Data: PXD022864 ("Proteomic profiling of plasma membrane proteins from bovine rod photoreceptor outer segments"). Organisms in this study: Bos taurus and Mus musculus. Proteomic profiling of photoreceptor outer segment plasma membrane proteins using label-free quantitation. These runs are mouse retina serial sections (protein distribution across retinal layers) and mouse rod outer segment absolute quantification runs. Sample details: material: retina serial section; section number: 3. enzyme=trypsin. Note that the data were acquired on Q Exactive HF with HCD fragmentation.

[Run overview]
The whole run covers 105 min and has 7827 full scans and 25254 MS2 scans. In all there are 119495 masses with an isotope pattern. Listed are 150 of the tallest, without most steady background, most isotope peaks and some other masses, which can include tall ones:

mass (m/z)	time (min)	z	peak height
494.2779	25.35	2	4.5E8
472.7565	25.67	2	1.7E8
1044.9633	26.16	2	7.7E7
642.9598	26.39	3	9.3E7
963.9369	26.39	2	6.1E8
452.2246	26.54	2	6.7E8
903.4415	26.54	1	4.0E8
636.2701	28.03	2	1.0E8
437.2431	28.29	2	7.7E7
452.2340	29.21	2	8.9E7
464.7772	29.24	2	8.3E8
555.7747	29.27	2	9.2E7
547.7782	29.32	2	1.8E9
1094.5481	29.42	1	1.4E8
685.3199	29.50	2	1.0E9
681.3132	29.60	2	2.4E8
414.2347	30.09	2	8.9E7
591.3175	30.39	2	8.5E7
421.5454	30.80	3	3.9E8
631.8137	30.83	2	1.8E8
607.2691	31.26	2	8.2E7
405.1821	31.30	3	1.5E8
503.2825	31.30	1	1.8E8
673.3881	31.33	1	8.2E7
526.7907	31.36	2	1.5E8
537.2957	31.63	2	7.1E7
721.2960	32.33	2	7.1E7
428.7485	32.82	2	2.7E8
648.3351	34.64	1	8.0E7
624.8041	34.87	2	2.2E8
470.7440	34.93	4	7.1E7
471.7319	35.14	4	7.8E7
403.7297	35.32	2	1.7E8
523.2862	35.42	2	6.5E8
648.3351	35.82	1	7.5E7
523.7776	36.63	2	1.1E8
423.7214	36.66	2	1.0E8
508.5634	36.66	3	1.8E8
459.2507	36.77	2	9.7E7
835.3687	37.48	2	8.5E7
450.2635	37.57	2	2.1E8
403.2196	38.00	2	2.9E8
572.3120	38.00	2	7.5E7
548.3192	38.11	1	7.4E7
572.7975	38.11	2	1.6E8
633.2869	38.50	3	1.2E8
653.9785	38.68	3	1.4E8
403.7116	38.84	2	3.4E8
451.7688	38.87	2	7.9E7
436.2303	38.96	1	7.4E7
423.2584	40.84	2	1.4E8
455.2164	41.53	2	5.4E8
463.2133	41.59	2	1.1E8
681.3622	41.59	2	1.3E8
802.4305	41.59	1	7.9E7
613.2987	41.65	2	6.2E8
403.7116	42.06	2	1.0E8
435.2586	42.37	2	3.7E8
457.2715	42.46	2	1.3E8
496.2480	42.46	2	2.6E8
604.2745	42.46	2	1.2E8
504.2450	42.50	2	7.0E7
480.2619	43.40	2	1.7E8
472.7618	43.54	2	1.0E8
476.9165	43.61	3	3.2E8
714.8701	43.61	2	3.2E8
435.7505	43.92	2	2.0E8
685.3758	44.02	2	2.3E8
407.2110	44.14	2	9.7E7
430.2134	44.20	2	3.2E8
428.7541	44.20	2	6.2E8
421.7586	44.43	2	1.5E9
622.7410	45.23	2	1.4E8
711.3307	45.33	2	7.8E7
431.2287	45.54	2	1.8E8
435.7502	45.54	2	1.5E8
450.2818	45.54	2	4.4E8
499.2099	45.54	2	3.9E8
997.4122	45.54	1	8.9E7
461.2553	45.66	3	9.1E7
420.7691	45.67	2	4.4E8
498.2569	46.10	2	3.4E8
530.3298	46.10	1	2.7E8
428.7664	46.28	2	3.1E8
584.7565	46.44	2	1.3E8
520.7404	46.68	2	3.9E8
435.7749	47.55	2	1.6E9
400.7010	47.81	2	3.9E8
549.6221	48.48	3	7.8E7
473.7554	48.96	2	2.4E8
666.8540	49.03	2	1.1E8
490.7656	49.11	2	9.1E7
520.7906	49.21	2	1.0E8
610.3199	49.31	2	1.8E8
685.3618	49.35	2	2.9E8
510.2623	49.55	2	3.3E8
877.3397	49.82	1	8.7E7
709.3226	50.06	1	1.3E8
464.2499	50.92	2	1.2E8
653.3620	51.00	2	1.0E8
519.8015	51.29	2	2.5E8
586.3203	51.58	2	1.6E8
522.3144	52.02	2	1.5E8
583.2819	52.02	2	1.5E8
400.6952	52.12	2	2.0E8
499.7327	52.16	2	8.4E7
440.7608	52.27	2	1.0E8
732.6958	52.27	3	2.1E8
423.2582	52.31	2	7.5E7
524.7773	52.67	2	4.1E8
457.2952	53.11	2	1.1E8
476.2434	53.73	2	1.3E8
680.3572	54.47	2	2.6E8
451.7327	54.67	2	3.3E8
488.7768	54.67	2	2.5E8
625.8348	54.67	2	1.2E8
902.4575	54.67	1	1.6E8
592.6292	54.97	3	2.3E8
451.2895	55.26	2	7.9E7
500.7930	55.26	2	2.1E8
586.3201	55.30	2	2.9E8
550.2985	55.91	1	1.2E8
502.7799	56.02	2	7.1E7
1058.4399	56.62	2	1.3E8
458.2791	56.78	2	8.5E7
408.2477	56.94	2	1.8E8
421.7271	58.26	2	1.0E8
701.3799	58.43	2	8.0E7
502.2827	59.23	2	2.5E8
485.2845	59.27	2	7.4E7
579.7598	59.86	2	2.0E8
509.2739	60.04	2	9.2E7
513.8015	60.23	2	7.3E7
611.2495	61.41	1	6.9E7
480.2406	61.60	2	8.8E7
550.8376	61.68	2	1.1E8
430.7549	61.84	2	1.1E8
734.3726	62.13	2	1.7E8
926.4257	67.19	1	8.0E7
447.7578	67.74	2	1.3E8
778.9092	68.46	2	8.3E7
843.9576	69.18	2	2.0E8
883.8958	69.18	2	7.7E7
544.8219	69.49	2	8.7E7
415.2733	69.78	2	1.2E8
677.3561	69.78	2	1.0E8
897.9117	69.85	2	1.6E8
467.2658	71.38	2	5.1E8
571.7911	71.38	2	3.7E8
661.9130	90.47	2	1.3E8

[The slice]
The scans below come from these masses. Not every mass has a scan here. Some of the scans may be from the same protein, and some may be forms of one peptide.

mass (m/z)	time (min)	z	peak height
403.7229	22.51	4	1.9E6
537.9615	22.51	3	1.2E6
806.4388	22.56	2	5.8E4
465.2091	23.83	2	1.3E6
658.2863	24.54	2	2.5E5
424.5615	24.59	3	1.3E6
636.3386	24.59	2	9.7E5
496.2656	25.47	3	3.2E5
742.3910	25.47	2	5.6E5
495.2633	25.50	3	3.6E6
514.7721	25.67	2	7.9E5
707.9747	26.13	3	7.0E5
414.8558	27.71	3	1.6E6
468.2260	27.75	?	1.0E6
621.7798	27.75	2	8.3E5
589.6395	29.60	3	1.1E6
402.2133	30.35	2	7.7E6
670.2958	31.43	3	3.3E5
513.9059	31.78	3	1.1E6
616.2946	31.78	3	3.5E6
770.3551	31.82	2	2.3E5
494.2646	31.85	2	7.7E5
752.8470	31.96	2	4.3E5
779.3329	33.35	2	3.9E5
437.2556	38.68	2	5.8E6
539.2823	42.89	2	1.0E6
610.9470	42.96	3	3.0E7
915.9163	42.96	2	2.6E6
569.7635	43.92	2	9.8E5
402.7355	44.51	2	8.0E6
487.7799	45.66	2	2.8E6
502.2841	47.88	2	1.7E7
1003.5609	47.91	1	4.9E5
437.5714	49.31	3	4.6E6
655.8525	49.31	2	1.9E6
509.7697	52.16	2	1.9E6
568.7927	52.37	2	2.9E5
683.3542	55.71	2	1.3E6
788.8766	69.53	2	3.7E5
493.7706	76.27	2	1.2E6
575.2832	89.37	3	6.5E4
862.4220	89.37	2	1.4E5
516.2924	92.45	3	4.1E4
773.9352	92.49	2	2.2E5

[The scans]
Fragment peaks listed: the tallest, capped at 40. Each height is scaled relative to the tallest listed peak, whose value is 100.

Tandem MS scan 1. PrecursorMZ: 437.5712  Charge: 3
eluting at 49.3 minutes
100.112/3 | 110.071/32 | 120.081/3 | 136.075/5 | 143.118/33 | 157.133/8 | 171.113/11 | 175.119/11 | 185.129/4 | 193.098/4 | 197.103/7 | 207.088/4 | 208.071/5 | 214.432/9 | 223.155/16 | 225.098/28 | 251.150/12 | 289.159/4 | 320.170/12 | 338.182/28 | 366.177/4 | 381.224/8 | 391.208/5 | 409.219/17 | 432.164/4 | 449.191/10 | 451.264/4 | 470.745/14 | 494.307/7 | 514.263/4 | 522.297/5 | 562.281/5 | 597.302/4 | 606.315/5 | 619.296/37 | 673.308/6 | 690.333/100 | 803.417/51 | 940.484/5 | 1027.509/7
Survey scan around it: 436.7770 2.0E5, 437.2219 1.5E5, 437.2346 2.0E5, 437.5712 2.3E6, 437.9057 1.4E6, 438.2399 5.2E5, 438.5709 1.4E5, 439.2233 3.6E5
Annotation: 175.12 = y1, 289.16 = y2, 449.19 = y3, 225.10 = y3^2, 562.28 = y4, 619.30 = y5, 690.33 = y6, 803.42 = y7, 940.48 = y8, 470.75 = y8^2, 1027.51 = y9, 514.26 = y9^2, 606.32 = y11^2, 171.11 = b2, 432.16 = y3-NH3, 673.31 = y6-NH3, 143.12 = a2, 157.13 = internal AL-CO, 185.13 = internal AL, 223.16 = internal HI-CO, 251.15 = internal HI, 320.17 = internal LSH-H2O, 338.18 = internal LSH, 409.22 = internal ALSH, 451.26 = internal LSHI, 110.07 = immonium H
Best match: VALSHIAGLC(+57.02)NR
P(correct): 99%
From: Sodium/potassium-transporting ATPase subunit alpha-3 (Atp1a3, Q6PIC6)

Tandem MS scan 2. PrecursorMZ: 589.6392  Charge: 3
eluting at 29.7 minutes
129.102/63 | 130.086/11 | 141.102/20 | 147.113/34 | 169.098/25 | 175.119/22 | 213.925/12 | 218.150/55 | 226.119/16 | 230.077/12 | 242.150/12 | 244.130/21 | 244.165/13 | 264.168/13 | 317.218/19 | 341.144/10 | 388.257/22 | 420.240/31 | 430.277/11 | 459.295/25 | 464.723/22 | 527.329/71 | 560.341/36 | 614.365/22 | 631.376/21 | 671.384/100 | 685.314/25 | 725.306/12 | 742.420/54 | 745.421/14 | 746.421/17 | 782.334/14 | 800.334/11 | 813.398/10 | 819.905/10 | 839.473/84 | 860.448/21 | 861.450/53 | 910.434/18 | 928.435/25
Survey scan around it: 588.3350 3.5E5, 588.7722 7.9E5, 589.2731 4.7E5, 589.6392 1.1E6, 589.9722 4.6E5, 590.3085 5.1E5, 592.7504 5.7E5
Annotation: 175.12 = y1, 430.28 = y4, 527.33 = y5, 264.17 = y5^2, 614.37 = y6, 671.38 = y7, 742.42 = y8, 839.47 = y9, 420.24 = y9^2, 819.91 = y17^2, 685.31 = b7, 928.44 = b9, 464.72 = b9^2, 169.10 = b2-NH3, 226.12 = b5-H2O^2, 910.43 = b9-H2O, 244.13 = internal DK, 341.14 = internal GPGE
Best match: KGPGETDKDPAGSPAALR
P(correct): 99%
From: Tubby-related protein 1 (Tulp1, Q9Z273)

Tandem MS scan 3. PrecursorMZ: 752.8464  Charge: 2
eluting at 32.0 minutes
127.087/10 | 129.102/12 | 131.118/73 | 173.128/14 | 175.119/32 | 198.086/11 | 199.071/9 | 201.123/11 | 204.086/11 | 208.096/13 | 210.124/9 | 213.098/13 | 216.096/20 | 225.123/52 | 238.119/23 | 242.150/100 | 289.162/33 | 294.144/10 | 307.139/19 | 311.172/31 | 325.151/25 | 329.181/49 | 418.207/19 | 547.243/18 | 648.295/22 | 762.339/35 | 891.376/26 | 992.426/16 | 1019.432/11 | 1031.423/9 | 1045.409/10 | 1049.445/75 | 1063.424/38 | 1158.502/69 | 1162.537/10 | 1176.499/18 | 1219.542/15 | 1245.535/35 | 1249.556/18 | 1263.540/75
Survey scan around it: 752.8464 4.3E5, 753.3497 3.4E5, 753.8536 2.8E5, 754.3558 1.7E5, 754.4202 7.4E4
Annotation: 175.12 = y1, 289.16 = y2, 418.21 = y3, 547.24 = y4, 648.30 = y5, 762.34 = y6, 891.38 = y7, 1063.42 = y9, 1176.50 = y10, 201.12 = b2, 329.18 = b3, 1045.41 = y9-H2O, 1158.50 = y10-H2O, 311.17 = b3-H2O, 173.13 = a2
Best match: LSQIGDENTEENR
P(correct): 75%

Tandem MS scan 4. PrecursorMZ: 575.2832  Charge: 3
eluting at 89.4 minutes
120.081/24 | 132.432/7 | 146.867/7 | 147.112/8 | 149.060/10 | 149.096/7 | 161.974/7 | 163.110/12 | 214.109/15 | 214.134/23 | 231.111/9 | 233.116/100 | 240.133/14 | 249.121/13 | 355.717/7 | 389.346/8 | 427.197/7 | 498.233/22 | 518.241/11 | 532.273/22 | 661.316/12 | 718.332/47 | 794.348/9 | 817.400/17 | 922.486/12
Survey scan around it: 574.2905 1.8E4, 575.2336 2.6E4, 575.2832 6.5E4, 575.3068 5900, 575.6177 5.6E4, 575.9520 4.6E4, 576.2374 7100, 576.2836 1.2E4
Annotation: 147.11 = y1, 532.27 = y6, 661.32 = y7, 718.33 = y8, 817.40 = y9, 794.35 = b7, 427.20 = b4-H2O, 498.23 = b5-H2O, 249.12 = a2, 240.13 = internal PAA, 518.24 = internal PAAMF, 120.08 = immonium F
Best match: EFPAAMFLVGEGGAAEK
P(correct): 90%
From: Tubby-related protein 1 (Tulp1, Q9Z273)

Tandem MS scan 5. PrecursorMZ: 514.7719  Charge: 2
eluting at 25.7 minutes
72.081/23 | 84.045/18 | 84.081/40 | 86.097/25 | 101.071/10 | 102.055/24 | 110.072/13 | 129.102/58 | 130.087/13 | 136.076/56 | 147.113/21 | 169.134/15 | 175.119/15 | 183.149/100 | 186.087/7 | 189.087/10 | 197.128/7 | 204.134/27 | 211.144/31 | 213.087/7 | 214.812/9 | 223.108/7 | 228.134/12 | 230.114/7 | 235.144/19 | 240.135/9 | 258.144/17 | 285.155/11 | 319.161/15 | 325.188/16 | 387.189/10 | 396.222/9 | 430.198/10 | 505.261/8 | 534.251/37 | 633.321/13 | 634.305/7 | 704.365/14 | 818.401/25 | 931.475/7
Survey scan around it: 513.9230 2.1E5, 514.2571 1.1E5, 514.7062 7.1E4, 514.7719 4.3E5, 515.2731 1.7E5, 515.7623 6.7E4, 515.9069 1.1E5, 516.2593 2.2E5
Annotation: 147.11 = y1, 204.13 = y2, 319.16 = y3, 534.25 = y5, 633.32 = y6, 704.37 = y7, 818.40 = y8, 211.14 = b2, 325.19 = b3, 396.22 = b4, 129.10 = y1-H2O, 130.09 = y1-NH3, 430.20 = y4-NH3, 183.15 = a2, 186.09 = internal NA, 228.13 = internal LN, 240.14 = internal AVS-H2O, 258.14 = internal AVS, 285.16 = internal NAV, 72.08 = immonium V, 84.05 = immonium Q-NH3, 84.08 = immonium K-NH3, 86.10 = immonium L/I, 101.07 = immonium Q
Best match: PLNAVSQDGK
P(correct): 99%
From: Y-box-binding protein 3 (Ybx3, Q9JKB3)

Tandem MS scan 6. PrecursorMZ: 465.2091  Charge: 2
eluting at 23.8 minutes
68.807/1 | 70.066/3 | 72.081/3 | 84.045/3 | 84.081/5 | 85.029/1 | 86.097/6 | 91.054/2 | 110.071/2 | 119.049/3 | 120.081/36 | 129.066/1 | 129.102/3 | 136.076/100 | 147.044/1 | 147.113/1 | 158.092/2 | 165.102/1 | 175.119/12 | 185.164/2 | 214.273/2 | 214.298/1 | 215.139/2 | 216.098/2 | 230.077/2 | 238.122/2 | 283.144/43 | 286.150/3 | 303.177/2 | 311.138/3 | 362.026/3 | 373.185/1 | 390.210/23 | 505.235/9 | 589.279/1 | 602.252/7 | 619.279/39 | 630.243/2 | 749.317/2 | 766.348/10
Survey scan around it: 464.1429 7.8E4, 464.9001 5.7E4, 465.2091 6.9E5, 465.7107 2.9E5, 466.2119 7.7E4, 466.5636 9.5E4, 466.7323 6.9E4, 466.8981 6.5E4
Annotation: 175.12 = y1, 505.24 = y4, 619.28 = y5, 766.35 = y6, 311.14 = b2, 158.09 = y1-NH3, 602.25 = y5-NH3, 749.32 = y6-NH3, 283.14 = a2, 84.05 = immonium E-H2O, 120.08 = immonium F, 136.08 = immonium Y
Best match: YFNENSR
P(correct): 95%
From: Cytochrome P450 family 2 subfamily C member 89 (CYP2C89, A0AAF6DLR8, Bos taurus)

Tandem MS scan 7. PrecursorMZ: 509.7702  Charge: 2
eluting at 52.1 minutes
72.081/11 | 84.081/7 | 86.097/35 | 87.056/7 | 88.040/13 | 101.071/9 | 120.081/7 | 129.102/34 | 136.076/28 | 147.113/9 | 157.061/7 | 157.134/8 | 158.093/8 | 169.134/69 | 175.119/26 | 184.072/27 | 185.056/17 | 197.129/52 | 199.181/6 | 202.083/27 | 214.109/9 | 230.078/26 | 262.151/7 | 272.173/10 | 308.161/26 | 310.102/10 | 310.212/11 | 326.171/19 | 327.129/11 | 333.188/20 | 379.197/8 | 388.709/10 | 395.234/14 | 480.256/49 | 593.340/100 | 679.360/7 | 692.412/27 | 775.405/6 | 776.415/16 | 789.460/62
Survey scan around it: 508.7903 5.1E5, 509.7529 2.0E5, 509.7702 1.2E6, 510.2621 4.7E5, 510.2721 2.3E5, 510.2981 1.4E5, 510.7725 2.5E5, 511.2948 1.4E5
Annotation: 175.12 = y1, 262.15 = y2, 333.19 = y3, 480.26 = y4, 593.34 = y5, 692.41 = y6, 789.46 = y7, 395.23 = y7^2, 230.08 = b2, 327.13 = b3, 158.09 = y1-NH3, 310.10 = b3-NH3, 87.06 = a1, 202.08 = a2, 169.13 = internal PV-CO, 197.13 = internal PV, 310.21 = internal PVL, 72.08 = immonium V, 86.10 = immonium L/I, 88.04 = immonium D, 120.08 = immonium F
Best match: NDPVLFASR
P(correct): 99%
From: Lysophosphatidylcholine acyltransferase 2 (Lpcat2, Q8BYI6)

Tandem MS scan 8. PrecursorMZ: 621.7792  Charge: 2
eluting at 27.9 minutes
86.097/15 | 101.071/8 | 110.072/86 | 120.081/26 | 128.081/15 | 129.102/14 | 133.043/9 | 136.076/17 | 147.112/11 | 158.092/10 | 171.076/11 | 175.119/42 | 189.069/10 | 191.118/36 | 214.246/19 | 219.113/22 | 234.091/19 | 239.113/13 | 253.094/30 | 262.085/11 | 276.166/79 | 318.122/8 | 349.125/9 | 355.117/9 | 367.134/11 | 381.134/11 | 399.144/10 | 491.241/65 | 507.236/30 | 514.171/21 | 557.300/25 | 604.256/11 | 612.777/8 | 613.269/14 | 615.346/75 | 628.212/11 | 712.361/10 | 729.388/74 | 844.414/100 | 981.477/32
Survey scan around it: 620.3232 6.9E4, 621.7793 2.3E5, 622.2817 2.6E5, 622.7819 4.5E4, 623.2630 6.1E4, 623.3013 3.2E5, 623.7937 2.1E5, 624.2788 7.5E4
Annotation: 175.12 = y1, 276.17 = y2, 615.35 = y5, 729.39 = y6, 844.41 = y7, 981.48 = y8, 491.24 = y8^2, 262.09 = b2, 399.14 = b3, 514.17 = b4, 628.21 = b5, 158.09 = y1-NH3, 712.36 = y6-NH3, 381.13 = b3-H2O, 133.04 = a1, 234.09 = a2, 612.78 = p-H2O^2, 613.27 = p-NH3^2, 239.11 = internal TH, 253.09 = internal HD, 367.13 = internal HDN, 86.10 = immonium L/I, 110.07 = immonium H
Best match: C(+57.02)THDNPLETR
P(correct): 99%
From: Sodium/potassium-transporting ATPase subunit alpha-3 (Atp1a3, Q6PIC6)

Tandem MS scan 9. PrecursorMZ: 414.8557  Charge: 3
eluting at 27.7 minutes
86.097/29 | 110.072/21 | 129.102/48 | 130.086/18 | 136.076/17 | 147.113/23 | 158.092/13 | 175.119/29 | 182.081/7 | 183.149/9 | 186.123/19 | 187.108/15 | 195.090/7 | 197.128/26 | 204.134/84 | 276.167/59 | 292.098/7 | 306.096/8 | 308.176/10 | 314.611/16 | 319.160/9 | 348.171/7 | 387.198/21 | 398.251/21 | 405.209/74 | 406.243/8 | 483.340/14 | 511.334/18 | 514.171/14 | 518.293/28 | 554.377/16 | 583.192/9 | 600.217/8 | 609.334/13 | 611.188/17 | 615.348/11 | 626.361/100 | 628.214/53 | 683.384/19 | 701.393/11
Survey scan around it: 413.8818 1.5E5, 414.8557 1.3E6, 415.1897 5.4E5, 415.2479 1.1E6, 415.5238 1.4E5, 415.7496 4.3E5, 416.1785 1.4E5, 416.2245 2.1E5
The same neutral mass as scan 8, at another charge and at about the same time. The peaks in common include scan 8's b4, b5, y1, y2 and y5.
Annotation: 175.12 = y1, 276.17 = y2, 405.21 = y3, 518.29 = y4, 615.35 = y5, 308.18 = y5^2, 514.17 = b4, 628.21 = b5, 314.61 = b5^2, 158.09 = y1-NH3, 387.20 = y3-H2O, 611.19 = b5-NH3, 306.10 = b5-NH3^2, 600.22 = a5, 86.10 = immonium L/I, 110.07 = immonium H
Best match: C(+57.02)THDNPLETR
P(correct): 99%
From: Sodium/potassium-transporting ATPase subunit alpha-3 (Atp1a3, Q6PIC6)

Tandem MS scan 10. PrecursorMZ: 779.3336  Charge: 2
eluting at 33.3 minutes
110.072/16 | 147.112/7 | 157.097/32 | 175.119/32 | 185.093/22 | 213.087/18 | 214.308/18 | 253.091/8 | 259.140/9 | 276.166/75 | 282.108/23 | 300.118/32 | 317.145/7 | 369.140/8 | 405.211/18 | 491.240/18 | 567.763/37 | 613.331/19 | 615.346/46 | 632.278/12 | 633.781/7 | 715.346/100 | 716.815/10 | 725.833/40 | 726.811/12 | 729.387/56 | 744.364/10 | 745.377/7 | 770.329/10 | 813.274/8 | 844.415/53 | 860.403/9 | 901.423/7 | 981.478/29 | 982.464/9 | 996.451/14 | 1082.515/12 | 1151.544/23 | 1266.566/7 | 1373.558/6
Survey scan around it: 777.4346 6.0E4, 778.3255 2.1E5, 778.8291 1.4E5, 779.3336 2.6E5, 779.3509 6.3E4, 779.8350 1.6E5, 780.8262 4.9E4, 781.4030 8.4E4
Annotation: -
Best match: none found

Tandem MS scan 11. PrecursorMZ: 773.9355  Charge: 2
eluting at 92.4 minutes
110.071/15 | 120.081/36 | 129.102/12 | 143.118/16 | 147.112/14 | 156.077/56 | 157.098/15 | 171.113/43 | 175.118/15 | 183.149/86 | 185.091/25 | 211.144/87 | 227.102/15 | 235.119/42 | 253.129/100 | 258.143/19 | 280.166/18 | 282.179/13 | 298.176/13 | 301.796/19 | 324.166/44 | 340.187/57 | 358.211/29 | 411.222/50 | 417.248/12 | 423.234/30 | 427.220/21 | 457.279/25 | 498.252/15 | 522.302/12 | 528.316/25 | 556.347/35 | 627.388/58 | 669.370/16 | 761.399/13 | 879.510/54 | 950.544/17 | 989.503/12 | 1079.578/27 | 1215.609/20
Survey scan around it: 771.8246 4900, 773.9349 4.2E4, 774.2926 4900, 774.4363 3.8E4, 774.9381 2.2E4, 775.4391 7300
Annotation: 156.08 = y1, 253.13 = y2, 324.17 = y3, 423.23 = y4, 522.30 = y5, 669.37 = y6, 879.51 = y8, 950.54 = y9, 1079.58 = y10, 171.11 = b2, 258.14 = b3, 235.12 = y2-H2O, 143.12 = a2, 280.17 = internal SPL-H2O, 282.18 = internal API, 298.18 = internal SPL, 340.19 = internal PLE, 358.21 = internal PIF, 411.22 = internal PLEA, 417.25 = internal FVVA, 427.22 = internal SPLE, 457.28 = internal PIFV, 556.35 = internal PIFVV, 627.39 = internal PIFVVA, 110.07 = immonium H, 120.08 = immonium F
Best match: VASPLEAPIFVVAPH
P(correct): 99%
From: Lysophosphatidylcholine acyltransferase 2 (Lpcat2, Q8BYI6)

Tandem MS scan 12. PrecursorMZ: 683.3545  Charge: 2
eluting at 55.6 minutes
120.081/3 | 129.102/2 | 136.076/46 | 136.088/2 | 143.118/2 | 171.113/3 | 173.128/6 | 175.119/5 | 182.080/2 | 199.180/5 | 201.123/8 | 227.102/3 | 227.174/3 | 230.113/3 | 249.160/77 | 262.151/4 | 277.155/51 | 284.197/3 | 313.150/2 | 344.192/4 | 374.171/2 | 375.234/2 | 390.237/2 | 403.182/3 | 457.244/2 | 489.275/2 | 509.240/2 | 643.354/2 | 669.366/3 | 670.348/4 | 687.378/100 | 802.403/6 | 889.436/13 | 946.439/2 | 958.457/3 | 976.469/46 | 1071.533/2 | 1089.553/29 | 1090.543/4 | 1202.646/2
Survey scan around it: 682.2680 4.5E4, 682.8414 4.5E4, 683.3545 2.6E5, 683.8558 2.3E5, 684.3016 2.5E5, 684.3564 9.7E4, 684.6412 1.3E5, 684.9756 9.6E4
Annotation: 175.12 = y1, 262.15 = y2, 375.23 = y3, 489.28 = y4, 687.38 = y6, 344.19 = y6^2, 802.40 = y7, 889.44 = y8, 976.47 = y9, 1089.55 = y10, 1202.65 = y11, 277.16 = b2, 390.24 = b3, 669.37 = y6-H2O, 670.35 = y6-NH3, 958.46 = y9-H2O, 1071.53 = y10-H2O, 249.16 = a2, 173.13 = internal IS-CO, 199.18 = internal LI-CO, 201.12 = internal IS, 227.17 = internal LI, 313.15 = internal PTN, 403.18 = internal ISSD, 136.08 = immonium Y
Best match: YLISSDPTNLSR
P(correct): 99%
From: Tubby-related protein 1 (Tulp1, Q9Z273)

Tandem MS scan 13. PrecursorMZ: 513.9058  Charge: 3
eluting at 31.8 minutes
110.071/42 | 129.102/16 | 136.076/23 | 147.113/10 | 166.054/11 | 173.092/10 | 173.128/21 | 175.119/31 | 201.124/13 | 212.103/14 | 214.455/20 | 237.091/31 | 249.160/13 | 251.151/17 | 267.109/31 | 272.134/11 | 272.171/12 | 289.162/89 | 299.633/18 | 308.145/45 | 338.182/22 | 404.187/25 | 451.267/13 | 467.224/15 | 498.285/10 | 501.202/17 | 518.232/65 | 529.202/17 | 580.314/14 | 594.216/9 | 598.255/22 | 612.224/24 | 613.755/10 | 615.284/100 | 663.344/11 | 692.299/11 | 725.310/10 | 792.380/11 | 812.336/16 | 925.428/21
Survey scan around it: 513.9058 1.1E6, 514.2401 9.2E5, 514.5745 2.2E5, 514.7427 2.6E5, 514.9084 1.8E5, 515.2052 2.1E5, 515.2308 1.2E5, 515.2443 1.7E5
Annotation: 175.12 = y1, 289.16 = y2, 404.19 = y3, 518.23 = y4, 615.28 = y5, 308.15 = y5^2, 613.76 = y10^2, 201.12 = b2, 451.27 = b4, 580.31 = b5, 925.43 = b8, 272.13 = y2-NH3, 501.20 = y4-NH3, 598.26 = y5-NH3, 299.63 = y5-NH3^2, 663.34 = b6-H2O, 173.13 = a2, 212.10 = internal PN, 251.15 = internal IH, 267.11 = internal HE, 338.18 = internal SIH, 467.22 = internal SIHE, 110.07 = immonium H
Best match: LSIHETEDPNDNR
P(correct): 99%
From: Sodium/potassium-transporting ATPase subunit alpha-3 (Atp1a3, Q6PIC6)

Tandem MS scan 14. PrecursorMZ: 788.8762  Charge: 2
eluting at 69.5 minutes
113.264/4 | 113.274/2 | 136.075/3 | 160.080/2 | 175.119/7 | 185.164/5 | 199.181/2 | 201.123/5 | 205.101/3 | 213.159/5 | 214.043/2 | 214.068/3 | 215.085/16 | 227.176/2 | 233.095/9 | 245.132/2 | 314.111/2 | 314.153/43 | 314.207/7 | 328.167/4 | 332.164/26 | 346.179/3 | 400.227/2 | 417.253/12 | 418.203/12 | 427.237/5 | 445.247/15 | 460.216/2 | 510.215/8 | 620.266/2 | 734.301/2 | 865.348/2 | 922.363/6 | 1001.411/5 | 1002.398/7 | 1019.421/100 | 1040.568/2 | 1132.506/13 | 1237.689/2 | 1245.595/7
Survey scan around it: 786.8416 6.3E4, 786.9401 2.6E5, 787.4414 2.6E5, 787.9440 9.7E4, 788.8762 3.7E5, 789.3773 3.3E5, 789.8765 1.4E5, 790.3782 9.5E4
Annotation: 175.12 = y1, 418.20 = y3, 620.27 = y5, 734.30 = y6, 865.35 = y7, 922.36 = y8, 1019.42 = y9, 510.22 = y9^2, 1132.51 = y10, 1245.60 = y11, 233.10 = b2, 332.16 = b3, 445.25 = b4, 1001.41 = y9-H2O, 1002.40 = y9-NH3, 215.09 = b2-H2O, 314.15 = b3-H2O, 427.24 = b4-H2O, 205.10 = a2, 417.25 = a4, 185.16 = internal VI-CO, 199.18 = internal II-CO, 201.12 = internal TV, 213.16 = internal VI, 227.18 = internal II, 314.21 = internal TVI
Best match: MTVIIPGMNSDNER
P(correct): 99%
From: Tubby-related protein 1 (Tulp1, Q9Z273)

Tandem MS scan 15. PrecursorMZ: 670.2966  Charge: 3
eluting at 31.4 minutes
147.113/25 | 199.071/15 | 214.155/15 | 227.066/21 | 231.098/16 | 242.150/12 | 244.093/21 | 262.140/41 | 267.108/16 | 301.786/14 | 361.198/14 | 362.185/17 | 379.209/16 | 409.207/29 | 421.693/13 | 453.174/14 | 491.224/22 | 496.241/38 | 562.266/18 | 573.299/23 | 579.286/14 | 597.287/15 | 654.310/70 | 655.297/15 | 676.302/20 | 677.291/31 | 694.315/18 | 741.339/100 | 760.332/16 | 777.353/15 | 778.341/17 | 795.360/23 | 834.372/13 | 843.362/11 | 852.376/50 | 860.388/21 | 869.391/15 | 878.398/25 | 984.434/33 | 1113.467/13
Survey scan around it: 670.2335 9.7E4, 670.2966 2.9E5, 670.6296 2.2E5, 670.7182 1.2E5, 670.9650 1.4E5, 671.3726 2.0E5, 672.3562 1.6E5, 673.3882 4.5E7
Annotation: 147.11 = y1, 262.14 = y2, 409.21 = y3, 496.24 = y4, 597.29 = y5, 654.31 = y6, 741.34 = y7, 869.39 = y8, 984.43 = y9, 1113.47 = y10, 242.15 = b2, 379.21 = b3, 579.29 = b5, 694.32 = b6, 795.36 = b7, 852.38 = y8-NH3, 361.20 = b3-H2O, 362.19 = b3-NH3, 491.22 = b4-NH3, 562.27 = b5-NH3, 676.30 = b6-H2O, 677.29 = b6-NH3, 777.35 = b7-H2O, 778.34 = b7-NH3, 878.40 = b8-H2O, 214.16 = a2, 231.10 = internal TE, 244.09 = internal DQ, 267.11 = internal HE, 453.17 = internal HEAD
Best match: QIHEADTTEDQSGTSFDK
P(correct): 99%
From: Sodium/potassium-transporting ATPase subunit alpha-3 (Atp1a3, Q6PIC6)

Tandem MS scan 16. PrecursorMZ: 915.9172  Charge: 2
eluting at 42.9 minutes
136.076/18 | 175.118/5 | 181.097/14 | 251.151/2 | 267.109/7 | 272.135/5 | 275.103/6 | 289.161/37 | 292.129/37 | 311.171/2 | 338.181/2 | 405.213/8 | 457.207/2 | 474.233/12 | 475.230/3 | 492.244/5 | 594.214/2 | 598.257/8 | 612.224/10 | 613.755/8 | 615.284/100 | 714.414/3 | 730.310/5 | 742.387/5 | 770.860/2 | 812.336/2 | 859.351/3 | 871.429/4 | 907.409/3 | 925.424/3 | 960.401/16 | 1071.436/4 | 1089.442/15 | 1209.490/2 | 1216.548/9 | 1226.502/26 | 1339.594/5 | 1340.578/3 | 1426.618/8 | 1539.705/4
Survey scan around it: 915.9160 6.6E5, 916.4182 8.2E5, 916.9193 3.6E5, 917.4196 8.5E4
Relative to scan 13, the neutral mass is about 291.12 Da heavier. Recurring here: that scan's y1, y2, y5 and y10^2. Shifted by that mass: scan 13's b2 to 492.24 (b4 here), b4 to 742.39 (b6 here), b5 to 871.43 (b7 here), b8 to 1216.55 (b10 here).
Annotation: 175.12 = y1, 289.16 = y2, 615.28 = y5, 730.31 = y6, 859.35 = y7, 960.40 = y8, 1089.44 = y9, 1226.50 = y10, 613.76 = y10^2, 1339.59 = y11, 1426.62 = y12, 1539.71 = y13, 292.13 = b2, 405.21 = b3, 492.24 = b4, 742.39 = b6, 871.43 = b7, 1216.55 = b10, 272.14 = y2-NH3, 598.26 = y5-NH3, 1071.44 = y9-H2O, 275.10 = b2-NH3, 474.23 = b4-H2O, 907.41 = p-NH3^2, 251.15 = internal IH, 267.11 = internal HE, 338.18 = internal SIH, 136.08 = immonium Y
Best match: YQLSIHETEDPNDNR
P(correct): 99%
From: Sodium/potassium-transporting ATPase subunit alpha-3 (Atp1a3, Q6PIC6)

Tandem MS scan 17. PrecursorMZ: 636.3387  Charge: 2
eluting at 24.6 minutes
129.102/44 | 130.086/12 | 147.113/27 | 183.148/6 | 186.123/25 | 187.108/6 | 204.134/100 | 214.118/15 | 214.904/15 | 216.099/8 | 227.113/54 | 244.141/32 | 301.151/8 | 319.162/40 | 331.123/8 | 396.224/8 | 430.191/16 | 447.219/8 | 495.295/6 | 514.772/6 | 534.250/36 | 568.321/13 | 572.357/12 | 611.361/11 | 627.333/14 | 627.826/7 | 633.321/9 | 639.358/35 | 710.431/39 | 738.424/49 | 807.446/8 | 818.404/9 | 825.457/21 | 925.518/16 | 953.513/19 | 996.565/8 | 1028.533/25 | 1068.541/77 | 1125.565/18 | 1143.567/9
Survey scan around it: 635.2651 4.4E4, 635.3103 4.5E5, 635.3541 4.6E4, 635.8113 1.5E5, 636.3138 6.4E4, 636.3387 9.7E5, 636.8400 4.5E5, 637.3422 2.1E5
Compared with scan 5, this peptide measures about 243.13 Da heavier. Shared peaks include scan 5's y1, y2, y3, y5, y6 and y8. Moved by the same mass: scan 5's b3 to 568.32 (b5 here), b4 to 639.36 (b6 here).
Annotation: 147.11 = y1, 204.13 = y2, 319.16 = y3, 447.22 = y4, 534.25 = y5, 633.32 = y6, 818.40 = y8, 1028.53 = y10, 514.77 = y10^2, 244.14 = b2, 568.32 = b5, 639.36 = b6, 738.42 = b7, 825.46 = b8, 953.51 = b9, 1068.54 = b10, 1125.57 = b11, 129.10 = y1-H2O, 130.09 = y1-NH3, 186.12 = y2-H2O, 187.11 = y2-NH3, 301.15 = y3-H2O, 430.19 = y4-NH3, 227.11 = b2-NH3, 807.45 = b8-H2O, 611.36 = a6, 710.43 = a7, 925.52 = a9, 627.33 = p-H2O^2, 627.83 = p-NH3^2, 216.10 = internal SQ, 331.12 = internal SQD, 396.22 = internal PLNA, 495.30 = internal PLNAV
Best match: SRPLNAVSQDGK
P(correct): 99%
From: Y-box-binding protein 3 (Ybx3, Q9JKB3)

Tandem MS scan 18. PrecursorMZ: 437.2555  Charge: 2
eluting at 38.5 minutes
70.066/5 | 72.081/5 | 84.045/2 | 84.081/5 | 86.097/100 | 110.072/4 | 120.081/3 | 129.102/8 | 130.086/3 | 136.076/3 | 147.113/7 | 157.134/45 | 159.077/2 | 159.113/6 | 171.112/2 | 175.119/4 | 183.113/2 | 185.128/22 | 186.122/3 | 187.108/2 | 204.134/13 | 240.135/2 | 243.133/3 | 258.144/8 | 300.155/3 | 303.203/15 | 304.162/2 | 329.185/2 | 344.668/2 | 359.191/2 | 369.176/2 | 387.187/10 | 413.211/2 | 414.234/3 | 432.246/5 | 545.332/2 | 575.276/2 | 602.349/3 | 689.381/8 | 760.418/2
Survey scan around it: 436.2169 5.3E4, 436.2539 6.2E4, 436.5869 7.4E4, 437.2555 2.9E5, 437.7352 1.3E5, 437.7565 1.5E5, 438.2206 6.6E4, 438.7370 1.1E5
Annotation: 147.11 = y1, 204.13 = y2, 303.20 = y3, 432.25 = y4, 545.33 = y5, 602.35 = y6, 689.38 = y7, 760.42 = y8, 185.13 = b2, 329.19 = b4, 129.10 = y1-H2O, 130.09 = y1-NH3, 186.12 = y2-H2O, 187.11 = y2-NH3, 414.23 = y4-H2O, 157.13 = a2, 159.08 = internal AS, 171.11 = internal GL, 240.14 = internal SGL-H2O, 243.13 = internal LE, 258.14 = internal SGL, 300.16 = internal GLE, 387.19 = internal SGLE, 72.08 = immonium V, 84.05 = immonium E-H2O, 84.08 = immonium K-NH3, 86.10 = immonium L/I
Best match: LASGLEVGK
P(correct): 99%
From: Sodium/potassium-transporting ATPase subunit alpha-3 (Atp1a3, Q6PIC6)

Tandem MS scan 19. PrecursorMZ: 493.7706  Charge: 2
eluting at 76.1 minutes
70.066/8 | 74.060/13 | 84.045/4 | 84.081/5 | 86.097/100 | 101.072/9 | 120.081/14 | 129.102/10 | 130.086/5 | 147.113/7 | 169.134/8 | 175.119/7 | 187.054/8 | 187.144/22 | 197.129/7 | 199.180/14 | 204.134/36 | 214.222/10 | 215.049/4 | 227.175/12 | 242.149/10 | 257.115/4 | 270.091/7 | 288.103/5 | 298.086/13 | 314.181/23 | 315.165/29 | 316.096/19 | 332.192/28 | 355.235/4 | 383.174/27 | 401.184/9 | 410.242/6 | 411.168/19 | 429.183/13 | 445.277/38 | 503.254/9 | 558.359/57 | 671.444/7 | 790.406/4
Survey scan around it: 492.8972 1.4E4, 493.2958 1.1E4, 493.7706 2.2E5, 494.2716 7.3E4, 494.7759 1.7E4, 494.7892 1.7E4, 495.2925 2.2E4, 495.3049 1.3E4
Annotation: 147.11 = y1, 204.13 = y2, 332.19 = y3, 445.28 = y4, 558.36 = y5, 671.44 = y6, 215.05 = b2, 316.10 = b3, 429.18 = b4, 129.10 = y1-H2O, 130.09 = y1-NH3, 314.18 = y3-H2O, 315.17 = y3-NH3, 298.09 = b3-H2O, 411.17 = b4-H2O, 187.05 = a2, 288.10 = a3, 401.18 = a4, 199.18 = internal IL-CO, 227.18 = internal IL, 242.15 = internal LQ, 355.24 = internal LLQ, 74.06 = immonium T, 84.05 = immonium Q-NH3, 84.08 = immonium K-NH3, 86.10 = immonium L/I, 101.07 = immonium Q
Best match: C(+39.99)ATILLQGK
P(correct): 75%
From: Sodium/potassium-transporting ATPase subunit alpha-3 (Atp1a3, Q6PIC6), if the peptide is right

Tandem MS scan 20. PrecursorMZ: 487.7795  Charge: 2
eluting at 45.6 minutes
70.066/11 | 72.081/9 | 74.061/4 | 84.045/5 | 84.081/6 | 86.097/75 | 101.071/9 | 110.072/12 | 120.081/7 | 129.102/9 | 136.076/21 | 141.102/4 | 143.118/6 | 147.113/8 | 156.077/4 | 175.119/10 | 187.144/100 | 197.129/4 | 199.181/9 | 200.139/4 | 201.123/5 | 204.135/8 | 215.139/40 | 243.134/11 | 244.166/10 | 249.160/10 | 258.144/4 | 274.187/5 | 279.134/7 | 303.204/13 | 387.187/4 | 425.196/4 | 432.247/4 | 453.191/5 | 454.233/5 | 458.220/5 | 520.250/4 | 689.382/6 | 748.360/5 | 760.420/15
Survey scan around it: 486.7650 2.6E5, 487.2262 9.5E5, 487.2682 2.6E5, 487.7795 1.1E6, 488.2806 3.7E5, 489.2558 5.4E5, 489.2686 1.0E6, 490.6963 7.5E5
Compared with scan 18, this peptide measures about 101.05 Da heavier. The peaks in common include scan 18's y1, y2, y3, y4, y7 and y8.
Annotation: 147.11 = y1, 204.14 = y2, 303.20 = y3, 432.25 = y4, 689.38 = y7, 760.42 = y8, 215.14 = b2, 129.10 = y1-H2O, 197.13 = b2-H2O, 74.06 = a1, 187.14 = a2, 243.13 = internal LE, 258.14 = internal SGL, 387.19 = internal SGLE, 72.08 = immonium V, 84.05 = immonium E-H2O, 84.08 = immonium K-NH3, 86.10 = immonium L/I
Best match: TLASGLEVGK
P(correct): 99%
From: Sodium/potassium-transporting ATPase subunit alpha-3 (Atp1a3, Q6PIC6)

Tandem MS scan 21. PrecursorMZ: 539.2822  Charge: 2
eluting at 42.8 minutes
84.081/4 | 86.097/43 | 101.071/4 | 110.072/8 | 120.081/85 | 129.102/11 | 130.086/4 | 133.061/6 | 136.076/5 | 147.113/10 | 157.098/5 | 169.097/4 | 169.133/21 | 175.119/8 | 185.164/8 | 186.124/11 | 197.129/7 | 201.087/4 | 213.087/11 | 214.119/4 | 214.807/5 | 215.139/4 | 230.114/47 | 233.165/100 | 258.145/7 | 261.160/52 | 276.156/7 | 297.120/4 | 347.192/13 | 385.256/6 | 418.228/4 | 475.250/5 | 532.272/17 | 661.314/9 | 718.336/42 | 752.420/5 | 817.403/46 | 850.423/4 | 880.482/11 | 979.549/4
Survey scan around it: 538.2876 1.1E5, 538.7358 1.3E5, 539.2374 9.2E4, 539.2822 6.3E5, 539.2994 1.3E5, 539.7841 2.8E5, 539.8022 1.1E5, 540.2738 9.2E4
Against scan 4, this peptide measures about 646.28 Da lighter. The peaks in common include scan 4's y1, y6, y7, y8 and y9.
Annotation: 147.11 = y1, 276.16 = y2, 347.19 = y3, 418.23 = y4, 475.25 = y5, 532.27 = y6, 661.31 = y7, 718.34 = y8, 817.40 = y9, 261.16 = b2, 129.10 = y1-H2O, 130.09 = y1-NH3, 258.15 = y2-H2O, 233.17 = a2, 157.10 = internal VG, 201.09 = internal AE, 84.08 = immonium K-NH3, 86.10 = immonium L/I, 120.08 = immonium F
Best match: FLVGEGGAAEK
P(correct): 99%
From: Tubby-related protein 1 (Tulp1, Q9Z273)

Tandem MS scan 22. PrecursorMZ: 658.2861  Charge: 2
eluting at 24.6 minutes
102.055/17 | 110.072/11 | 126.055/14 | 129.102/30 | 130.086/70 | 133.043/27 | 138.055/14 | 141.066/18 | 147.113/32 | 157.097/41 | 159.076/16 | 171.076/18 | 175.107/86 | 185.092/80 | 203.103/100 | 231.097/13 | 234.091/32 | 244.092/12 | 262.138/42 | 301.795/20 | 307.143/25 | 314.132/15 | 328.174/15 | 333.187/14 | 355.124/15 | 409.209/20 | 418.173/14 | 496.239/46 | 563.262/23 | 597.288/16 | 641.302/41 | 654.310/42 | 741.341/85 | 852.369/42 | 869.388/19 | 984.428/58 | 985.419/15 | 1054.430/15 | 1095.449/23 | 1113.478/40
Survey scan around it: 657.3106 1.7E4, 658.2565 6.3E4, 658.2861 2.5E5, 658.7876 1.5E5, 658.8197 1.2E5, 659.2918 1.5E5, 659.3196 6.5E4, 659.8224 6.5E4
Against scan 15, the neutral mass is about 693.31 Da lighter. The peaks in common include scan 15's y2, y3, y4, y5, y6, y7, y9 and y10.
Annotation: 147.11 = y1, 262.14 = y2, 409.21 = y3, 496.24 = y4, 597.29 = y5, 654.31 = y6, 741.34 = y7, 984.43 = y9, 1113.48 = y10, 203.10 = b2, 1054.43 = b10, 129.10 = y1-H2O, 130.09 = y1-NH3, 852.37 = y8-NH3, 185.09 = b2-H2O, 314.13 = b3-H2O, 175.11 = a2, 141.07 = internal GT-H2O, 159.08 = internal GT, 231.10 = internal TE, 244.09 = internal DQ, 102.06 = immonium E
Best match: TTEDQSGTSFDK
P(correct): 99%
From: Sodium/potassium-transporting ATPase subunit alpha-3 (Atp1a3, Q6PIC6)

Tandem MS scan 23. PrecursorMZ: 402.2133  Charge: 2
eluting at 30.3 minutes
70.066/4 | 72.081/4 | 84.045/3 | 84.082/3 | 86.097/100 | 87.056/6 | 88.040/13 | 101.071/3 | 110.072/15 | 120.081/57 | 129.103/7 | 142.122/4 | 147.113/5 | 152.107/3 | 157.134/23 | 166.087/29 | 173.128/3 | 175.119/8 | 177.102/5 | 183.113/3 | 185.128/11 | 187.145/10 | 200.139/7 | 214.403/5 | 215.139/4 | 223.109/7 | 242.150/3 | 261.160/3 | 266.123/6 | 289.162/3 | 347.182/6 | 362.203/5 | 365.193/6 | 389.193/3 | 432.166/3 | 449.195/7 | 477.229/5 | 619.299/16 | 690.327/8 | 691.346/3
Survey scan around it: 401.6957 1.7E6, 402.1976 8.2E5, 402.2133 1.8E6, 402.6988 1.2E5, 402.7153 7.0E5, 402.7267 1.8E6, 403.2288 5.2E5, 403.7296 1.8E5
Relative to scan 1, the neutral mass is about 507.28 Da lighter. The peaks in common include that scan's y1, y2, y3 and y5.
Annotation: 175.12 = y1, 289.16 = y2, 449.20 = y3, 619.30 = y5, 185.13 = b2, 242.15 = b3, 432.17 = y3-NH3, 157.13 = a2, 86.10 = immonium L/I, 87.06 = immonium N
Best match: IAGLC(+57.02)NR
P(correct): 99%
From: Sodium/potassium-transporting ATPase subunit alpha-3 (Atp1a3, Q6PIC6) (or a close relative)

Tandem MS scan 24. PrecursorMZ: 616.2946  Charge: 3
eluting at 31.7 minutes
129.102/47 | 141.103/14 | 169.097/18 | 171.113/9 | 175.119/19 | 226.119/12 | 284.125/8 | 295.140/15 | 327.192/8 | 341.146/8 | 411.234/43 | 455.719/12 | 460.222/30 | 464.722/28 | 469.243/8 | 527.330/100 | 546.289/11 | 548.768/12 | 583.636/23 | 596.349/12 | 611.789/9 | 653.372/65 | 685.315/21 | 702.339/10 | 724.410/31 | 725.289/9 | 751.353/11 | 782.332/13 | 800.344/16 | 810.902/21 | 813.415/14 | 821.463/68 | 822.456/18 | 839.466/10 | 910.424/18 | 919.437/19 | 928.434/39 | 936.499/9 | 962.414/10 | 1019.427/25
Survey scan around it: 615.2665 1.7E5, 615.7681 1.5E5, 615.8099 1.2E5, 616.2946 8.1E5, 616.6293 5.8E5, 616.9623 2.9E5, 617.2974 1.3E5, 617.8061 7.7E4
Compared with scan 2, the neutral mass is about 79.97 Da heavier. Shared peaks include that scan's b7, b9, b9^2, y1 and y5. Moved by the same mass, divided by the ion's charge: that scan's y7 to 751.35, y9 to 919.44, y9^2 to 460.22.
Annotation: 175.12 = y1, 527.33 = y5, 751.35 = y7, 919.44 = y9, 460.22 = y9^2, 469.24 = b5, 685.32 = b7, 813.42 = b8, 928.43 = b9, 464.72 = b9^2, 548.77 = b11^2, 596.35 = y6-H3PO4, 653.37 = y7-H3PO4, 327.19 = y7-H3PO4^2, 724.41 = y8-H3PO4, 821.46 = y9-H3PO4, 411.23 = y9-H3PO4^2, 936.50 = y10-H3PO4, 810.90 = y17-H3PO4^2, 169.10 = b2-NH3, 226.12 = b5-H2O^2, 910.42 = b9-H2O, 455.72 = b9-H2O^2, 611.79 = b13-H3PO4^2, 583.64 = p-H3PO4^3, 284.13 = internal PGE, 341.15 = internal GPGE
Best match: KGPGETDKDPAGS(+79.97)PAALR
P(correct): 99%
From: Tubby-related protein 1 (Tulp1, Q9Z273)

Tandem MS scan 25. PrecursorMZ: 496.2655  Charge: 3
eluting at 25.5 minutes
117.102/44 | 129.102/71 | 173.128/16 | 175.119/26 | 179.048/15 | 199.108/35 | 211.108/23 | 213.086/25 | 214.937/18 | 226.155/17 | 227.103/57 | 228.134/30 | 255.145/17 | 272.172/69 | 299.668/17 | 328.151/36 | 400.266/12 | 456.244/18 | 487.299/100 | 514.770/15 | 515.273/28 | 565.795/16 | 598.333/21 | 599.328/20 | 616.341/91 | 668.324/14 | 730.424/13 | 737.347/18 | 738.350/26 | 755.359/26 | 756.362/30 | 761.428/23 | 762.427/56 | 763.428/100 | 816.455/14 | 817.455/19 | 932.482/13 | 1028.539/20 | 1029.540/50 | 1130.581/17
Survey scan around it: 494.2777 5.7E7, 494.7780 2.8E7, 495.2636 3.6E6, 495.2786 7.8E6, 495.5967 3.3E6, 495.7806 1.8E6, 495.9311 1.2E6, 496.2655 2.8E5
Annotation: 175.12 = y1, 272.17 = y2, 400.27 = y3, 487.30 = y4, 616.34 = y5, 816.46 = y7, 1028.54 = y9, 514.77 = y9^2, 226.16 = b2, 456.24 = b4, 668.32 = b6, 755.36 = b7, 255.15 = y2-NH3, 598.33 = y5-H2O, 299.67 = y5-H2O^2, 737.35 = b7-H2O, 328.15 = internal PET, 515.27 = y9^2 isotope, 738.35 = b7-H2O isotope, 756.36 = b7 isotope, 817.46 = y7 isotope, 1029.54 = y9 isotope
Best match: KPETPDSLESKPR isolated at M+3
P(correct): 99%
From: Tubby-related protein 1 (Tulp1, Q9Z273)

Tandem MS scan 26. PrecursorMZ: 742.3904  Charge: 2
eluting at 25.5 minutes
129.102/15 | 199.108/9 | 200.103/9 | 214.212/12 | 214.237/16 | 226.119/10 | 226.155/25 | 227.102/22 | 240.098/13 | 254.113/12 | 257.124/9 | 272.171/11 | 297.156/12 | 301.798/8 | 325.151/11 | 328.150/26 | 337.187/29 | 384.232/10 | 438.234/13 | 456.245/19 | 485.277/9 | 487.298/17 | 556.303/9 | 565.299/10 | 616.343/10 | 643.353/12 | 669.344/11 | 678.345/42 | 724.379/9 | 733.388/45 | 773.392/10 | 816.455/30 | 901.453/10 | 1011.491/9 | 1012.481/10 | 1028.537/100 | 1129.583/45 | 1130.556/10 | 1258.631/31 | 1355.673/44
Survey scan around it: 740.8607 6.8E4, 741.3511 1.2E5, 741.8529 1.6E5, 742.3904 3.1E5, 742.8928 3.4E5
Annotation: 272.17 = y2, 487.30 = y4, 616.34 = y5, 816.46 = y7, 1028.54 = y9, 1129.58 = y10, 565.30 = y10^2, 1258.63 = y11, 1355.67 = y12, 678.35 = y12^2, 226.16 = b2, 456.25 = b4, 669.34 = y12-H2O^2, 337.19 = b3-H2O, 438.23 = b4-H2O, 733.39 = p-H2O^2, 199.11 = internal TP, 227.10 = internal PE, 328.15 = internal PET
Best match: KPETPDSLESKPR
P(correct): 99%
From: Tubby-related protein 1 (Tulp1, Q9Z273)

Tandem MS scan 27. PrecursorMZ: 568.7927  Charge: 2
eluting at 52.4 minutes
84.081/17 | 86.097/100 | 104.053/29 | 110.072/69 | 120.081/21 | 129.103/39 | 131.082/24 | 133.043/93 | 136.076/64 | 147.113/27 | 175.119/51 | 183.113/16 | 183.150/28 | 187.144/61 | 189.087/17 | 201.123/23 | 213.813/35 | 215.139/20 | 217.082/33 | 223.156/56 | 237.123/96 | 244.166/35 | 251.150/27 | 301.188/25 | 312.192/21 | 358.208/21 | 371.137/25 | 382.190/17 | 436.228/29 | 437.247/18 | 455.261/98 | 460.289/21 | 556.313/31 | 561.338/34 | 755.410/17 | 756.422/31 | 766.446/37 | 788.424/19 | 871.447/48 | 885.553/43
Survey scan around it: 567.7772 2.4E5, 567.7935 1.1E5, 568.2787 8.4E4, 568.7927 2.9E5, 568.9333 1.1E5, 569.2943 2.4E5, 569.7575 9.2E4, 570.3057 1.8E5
Annotation: 147.11 = y1, 301.19 = y3, 358.21 = y4, 455.26 = y5, 556.31 = y6, 766.45 = y8, 371.14 = b3, 129.10 = y1-H2O, 183.11 = a2, 312.19 = internal PLT, 84.08 = immonium K-NH3, 86.10 = immonium L/I, 133.04 = immonium C(cam)
Best match: (-17.03)-QVC(+57.02)PLTPGPGK
P(correct): 99%
From: Phospholipid transfer protein C2CD2L (C2cd2l, Q80X80)

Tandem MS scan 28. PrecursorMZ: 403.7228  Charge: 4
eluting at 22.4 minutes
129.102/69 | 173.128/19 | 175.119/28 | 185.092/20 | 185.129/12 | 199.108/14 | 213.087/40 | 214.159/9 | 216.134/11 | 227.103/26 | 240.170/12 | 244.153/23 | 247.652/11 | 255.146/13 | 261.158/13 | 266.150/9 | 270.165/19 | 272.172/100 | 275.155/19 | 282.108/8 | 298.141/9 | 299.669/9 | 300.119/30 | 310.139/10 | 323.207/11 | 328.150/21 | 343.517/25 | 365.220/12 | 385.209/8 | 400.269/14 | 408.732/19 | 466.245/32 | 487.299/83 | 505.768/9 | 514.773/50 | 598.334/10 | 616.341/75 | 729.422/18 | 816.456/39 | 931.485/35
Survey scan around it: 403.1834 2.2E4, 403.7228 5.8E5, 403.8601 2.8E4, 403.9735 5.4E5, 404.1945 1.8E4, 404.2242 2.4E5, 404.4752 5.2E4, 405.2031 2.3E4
Compared with scan 26, this peptide measures about 128.10 Da heavier. Shared peaks include that scan's y2, y4, y5 and y7.
Annotation: 175.12 = y1, 272.17 = y2, 400.27 = y3, 487.30 = y4, 244.15 = y4^2, 616.34 = y5, 729.42 = y6, 365.22 = y6^2, 816.46 = y7, 408.73 = y7^2, 931.49 = y8, 466.25 = y8^2, 514.77 = y9^2, 343.52 = y9^3, 129.10 = b2^2, 255.15 = y2-NH3, 598.33 = y5-H2O, 299.67 = y5-H2O^2, 505.77 = y9-H2O^2, 240.17 = b2-NH3, 185.09 = internal PD-CO, 199.11 = internal TP, 213.09 = internal PD, 216.13 = internal SK, 227.10 = internal PE, 282.11 = internal PDS-H2O, 300.12 = internal PDS, 310.14 = internal PET-H2O, 328.15 = internal PET
Best match: KKPETPDSLESKPR
P(correct): 99%
From: Tubby-related protein 1 (Tulp1, Q9Z273)

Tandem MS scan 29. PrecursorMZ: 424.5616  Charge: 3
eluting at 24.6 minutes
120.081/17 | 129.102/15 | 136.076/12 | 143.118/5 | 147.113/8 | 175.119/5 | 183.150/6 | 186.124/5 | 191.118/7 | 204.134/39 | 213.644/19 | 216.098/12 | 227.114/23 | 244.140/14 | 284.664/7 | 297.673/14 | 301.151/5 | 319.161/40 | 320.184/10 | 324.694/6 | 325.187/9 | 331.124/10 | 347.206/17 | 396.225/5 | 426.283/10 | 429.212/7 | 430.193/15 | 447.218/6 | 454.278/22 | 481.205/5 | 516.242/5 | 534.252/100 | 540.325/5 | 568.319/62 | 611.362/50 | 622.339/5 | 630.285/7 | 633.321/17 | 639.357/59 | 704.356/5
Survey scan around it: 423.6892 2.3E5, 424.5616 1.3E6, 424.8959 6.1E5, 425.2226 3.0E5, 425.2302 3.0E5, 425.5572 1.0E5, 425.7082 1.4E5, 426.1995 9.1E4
Same neutral mass as scan 17, at another charge and at about the same time. The peaks in common include that scan's b5, b6, y1, y2, y3, y4, y5 and y6.
Annotation: 147.11 = y1, 204.13 = y2, 319.16 = y3, 447.22 = y4, 534.25 = y5, 633.32 = y6, 704.36 = y7, 244.14 = b2, 454.28 = b4, 568.32 = b5, 284.66 = b5^2, 639.36 = b6, 320.18 = b6^2, 129.10 = y1-H2O, 186.12 = y2-H2O, 301.15 = y3-H2O, 429.21 = y4-H2O, 430.19 = y4-NH3, 516.24 = y5-H2O, 227.11 = b2-NH3, 426.28 = a4, 540.33 = a5, 611.36 = a6, 216.10 = internal SQ, 325.19 = internal PLN, 331.12 = internal SQD, 396.23 = internal PLNA
Best match: SRPLNAVSQDGK
P(correct): 99%
From: Y-box-binding protein 3 (Ybx3, Q9JKB3)

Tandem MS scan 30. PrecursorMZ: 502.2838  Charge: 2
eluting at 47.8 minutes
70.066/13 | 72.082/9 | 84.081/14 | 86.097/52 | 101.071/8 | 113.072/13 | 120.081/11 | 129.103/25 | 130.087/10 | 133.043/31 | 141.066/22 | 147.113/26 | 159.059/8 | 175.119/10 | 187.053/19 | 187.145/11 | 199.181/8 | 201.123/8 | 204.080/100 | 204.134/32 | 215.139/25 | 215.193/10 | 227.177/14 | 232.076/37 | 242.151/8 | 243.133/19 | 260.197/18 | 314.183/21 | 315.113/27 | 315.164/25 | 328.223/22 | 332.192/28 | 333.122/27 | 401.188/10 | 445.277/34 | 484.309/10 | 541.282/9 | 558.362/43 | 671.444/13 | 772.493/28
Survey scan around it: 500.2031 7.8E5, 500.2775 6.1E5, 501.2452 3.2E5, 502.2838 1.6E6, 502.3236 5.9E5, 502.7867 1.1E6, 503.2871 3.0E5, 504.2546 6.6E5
Annotation: 147.11 = y1, 204.13 = y2, 332.19 = y3, 445.28 = y4, 558.36 = y5, 671.44 = y6, 772.49 = y7, 232.08 = b2, 333.12 = b3, 129.10 = y1-H2O, 130.09 = y1-NH3, 314.18 = y3-H2O, 315.16 = y3-NH3, 315.11 = b3-H2O, 541.28 = b5-H2O, 133.04 = a1, 204.08 = a2, 187.15 = internal TI-CO, 199.18 = internal IL-CO, 215.14 = internal TI, 227.18 = internal IL, 242.15 = internal LQ, 328.22 = internal TIL, 84.08 = immonium K-NH3, 86.10 = immonium L/I, 101.07 = immonium Q
Best match: C(+57.02)ATILLQGK
P(correct): 99%
From: Sodium/potassium-transporting ATPase subunit alpha-3 (Atp1a3, Q6PIC6)

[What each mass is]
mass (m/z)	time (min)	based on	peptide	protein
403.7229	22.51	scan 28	KKPETPDSLESKPR	Tulp1
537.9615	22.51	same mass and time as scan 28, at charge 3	KKPETPDSLESKPR	Tulp1
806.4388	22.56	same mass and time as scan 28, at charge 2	KKPETPDSLESKPR	Tulp1
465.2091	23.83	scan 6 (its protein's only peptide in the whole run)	YFNENSR	CYP2C89 (rests on one peptide)
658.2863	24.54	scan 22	TTEDQSGTSFDK	Atp1a3
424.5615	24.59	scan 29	SRPLNAVSQDGK	Ybx3
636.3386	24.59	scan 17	SRPLNAVSQDGK	Ybx3
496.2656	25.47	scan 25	KPETPDSLESKPR isolated at M+3	Tulp1
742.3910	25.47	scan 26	KPETPDSLESKPR	Tulp1
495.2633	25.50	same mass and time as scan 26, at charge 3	KPETPDSLESKPR	Tulp1
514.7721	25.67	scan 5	PLNAVSQDGK	Ybx3
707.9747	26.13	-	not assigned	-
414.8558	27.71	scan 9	C(+57.02)THDNPLETR	Atp1a3
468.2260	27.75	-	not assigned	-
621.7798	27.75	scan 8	C(+57.02)THDNPLETR	Atp1a3
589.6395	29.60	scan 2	KGPGETDKDPAGSPAALR	Tulp1
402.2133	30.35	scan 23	IAGLC(+57.02)NR	Atp1a3 (or a close relative)
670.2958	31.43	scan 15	QIHEADTTEDQSGTSFDK	Atp1a3
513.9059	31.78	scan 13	LSIHETEDPNDNR	Atp1a3
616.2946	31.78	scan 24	KGPGETDKDPAGS(+79.97)PAALR	Tulp1
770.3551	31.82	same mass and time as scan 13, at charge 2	LSIHETEDPNDNR	Atp1a3
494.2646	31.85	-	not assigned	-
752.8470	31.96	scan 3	LSQIGDENTEENR (uncertain)	-
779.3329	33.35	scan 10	not assigned	-
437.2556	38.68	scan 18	LASGLEVGK	Atp1a3
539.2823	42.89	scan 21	FLVGEGGAAEK	Tulp1
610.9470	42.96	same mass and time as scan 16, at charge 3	YQLSIHETEDPNDNR	Atp1a3
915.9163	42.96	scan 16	YQLSIHETEDPNDNR	Atp1a3
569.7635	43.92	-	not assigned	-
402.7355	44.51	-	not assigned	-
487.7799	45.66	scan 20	TLASGLEVGK	Atp1a3
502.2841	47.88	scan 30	C(+57.02)ATILLQGK	Atp1a3
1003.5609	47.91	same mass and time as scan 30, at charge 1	C(+57.02)ATILLQGK	Atp1a3
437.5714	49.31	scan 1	VALSHIAGLC(+57.02)NR	Atp1a3
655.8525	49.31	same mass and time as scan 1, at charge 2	VALSHIAGLC(+57.02)NR	Atp1a3
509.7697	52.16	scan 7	NDPVLFASR	Lpcat2
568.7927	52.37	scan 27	(-17.03)-QVC(+57.02)PLTPGPGK	C2cd2l
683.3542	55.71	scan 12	YLISSDPTNLSR	Tulp1
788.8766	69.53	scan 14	MTVIIPGMNSDNER	Tulp1
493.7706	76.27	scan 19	C(+39.99)ATILLQGK (uncertain)	Atp1a3, if the peptide is right
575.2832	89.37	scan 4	EFPAAMFLVGEGGAAEK	Tulp1
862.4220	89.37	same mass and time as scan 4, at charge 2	EFPAAMFLVGEGGAAEK	Tulp1
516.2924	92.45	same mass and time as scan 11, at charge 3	VASPLEAPIFVVAPH	Lpcat2
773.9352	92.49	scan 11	VASPLEAPIFVVAPH	Lpcat2

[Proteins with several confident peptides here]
- Scans 1, 8, 9, 13, 15, 16, 18, 20, 22, 23 and 30: 10 peptides of Sodium/potassium-transporting ATPase subunit alpha-3 (Atp1a3, Q6PIC6). These scans cover residues 221-230, 262-271, 386-403, 409-420, 478-492 and 508-516 of its 1013 residues. 1 of the peptides could also come from a close relative. Scan 19 may belong here too.
- Scans 2, 4, 12, 14, 21, 24, 25, 26 and 28: 7 peptides of Tubby-related protein 1 (Tulp1, Q9Z273). These scans cover residues 44-57, 194-211, 213-229, 351-362 and 422-435 of its 543 residues.
- Scans 5, 17 and 29: 2 peptides of Y-box-binding protein 3 (Ybx3, Q9JKB3). These scans cover residues 328-339 of its 361 residues.
- Scans 7 and 11: 2 peptides of Lysophosphatidylcholine acyltransferase 2 (Lpcat2, Q8BYI6). These scans cover residues 132-146 and 297-305 of its 544 residues.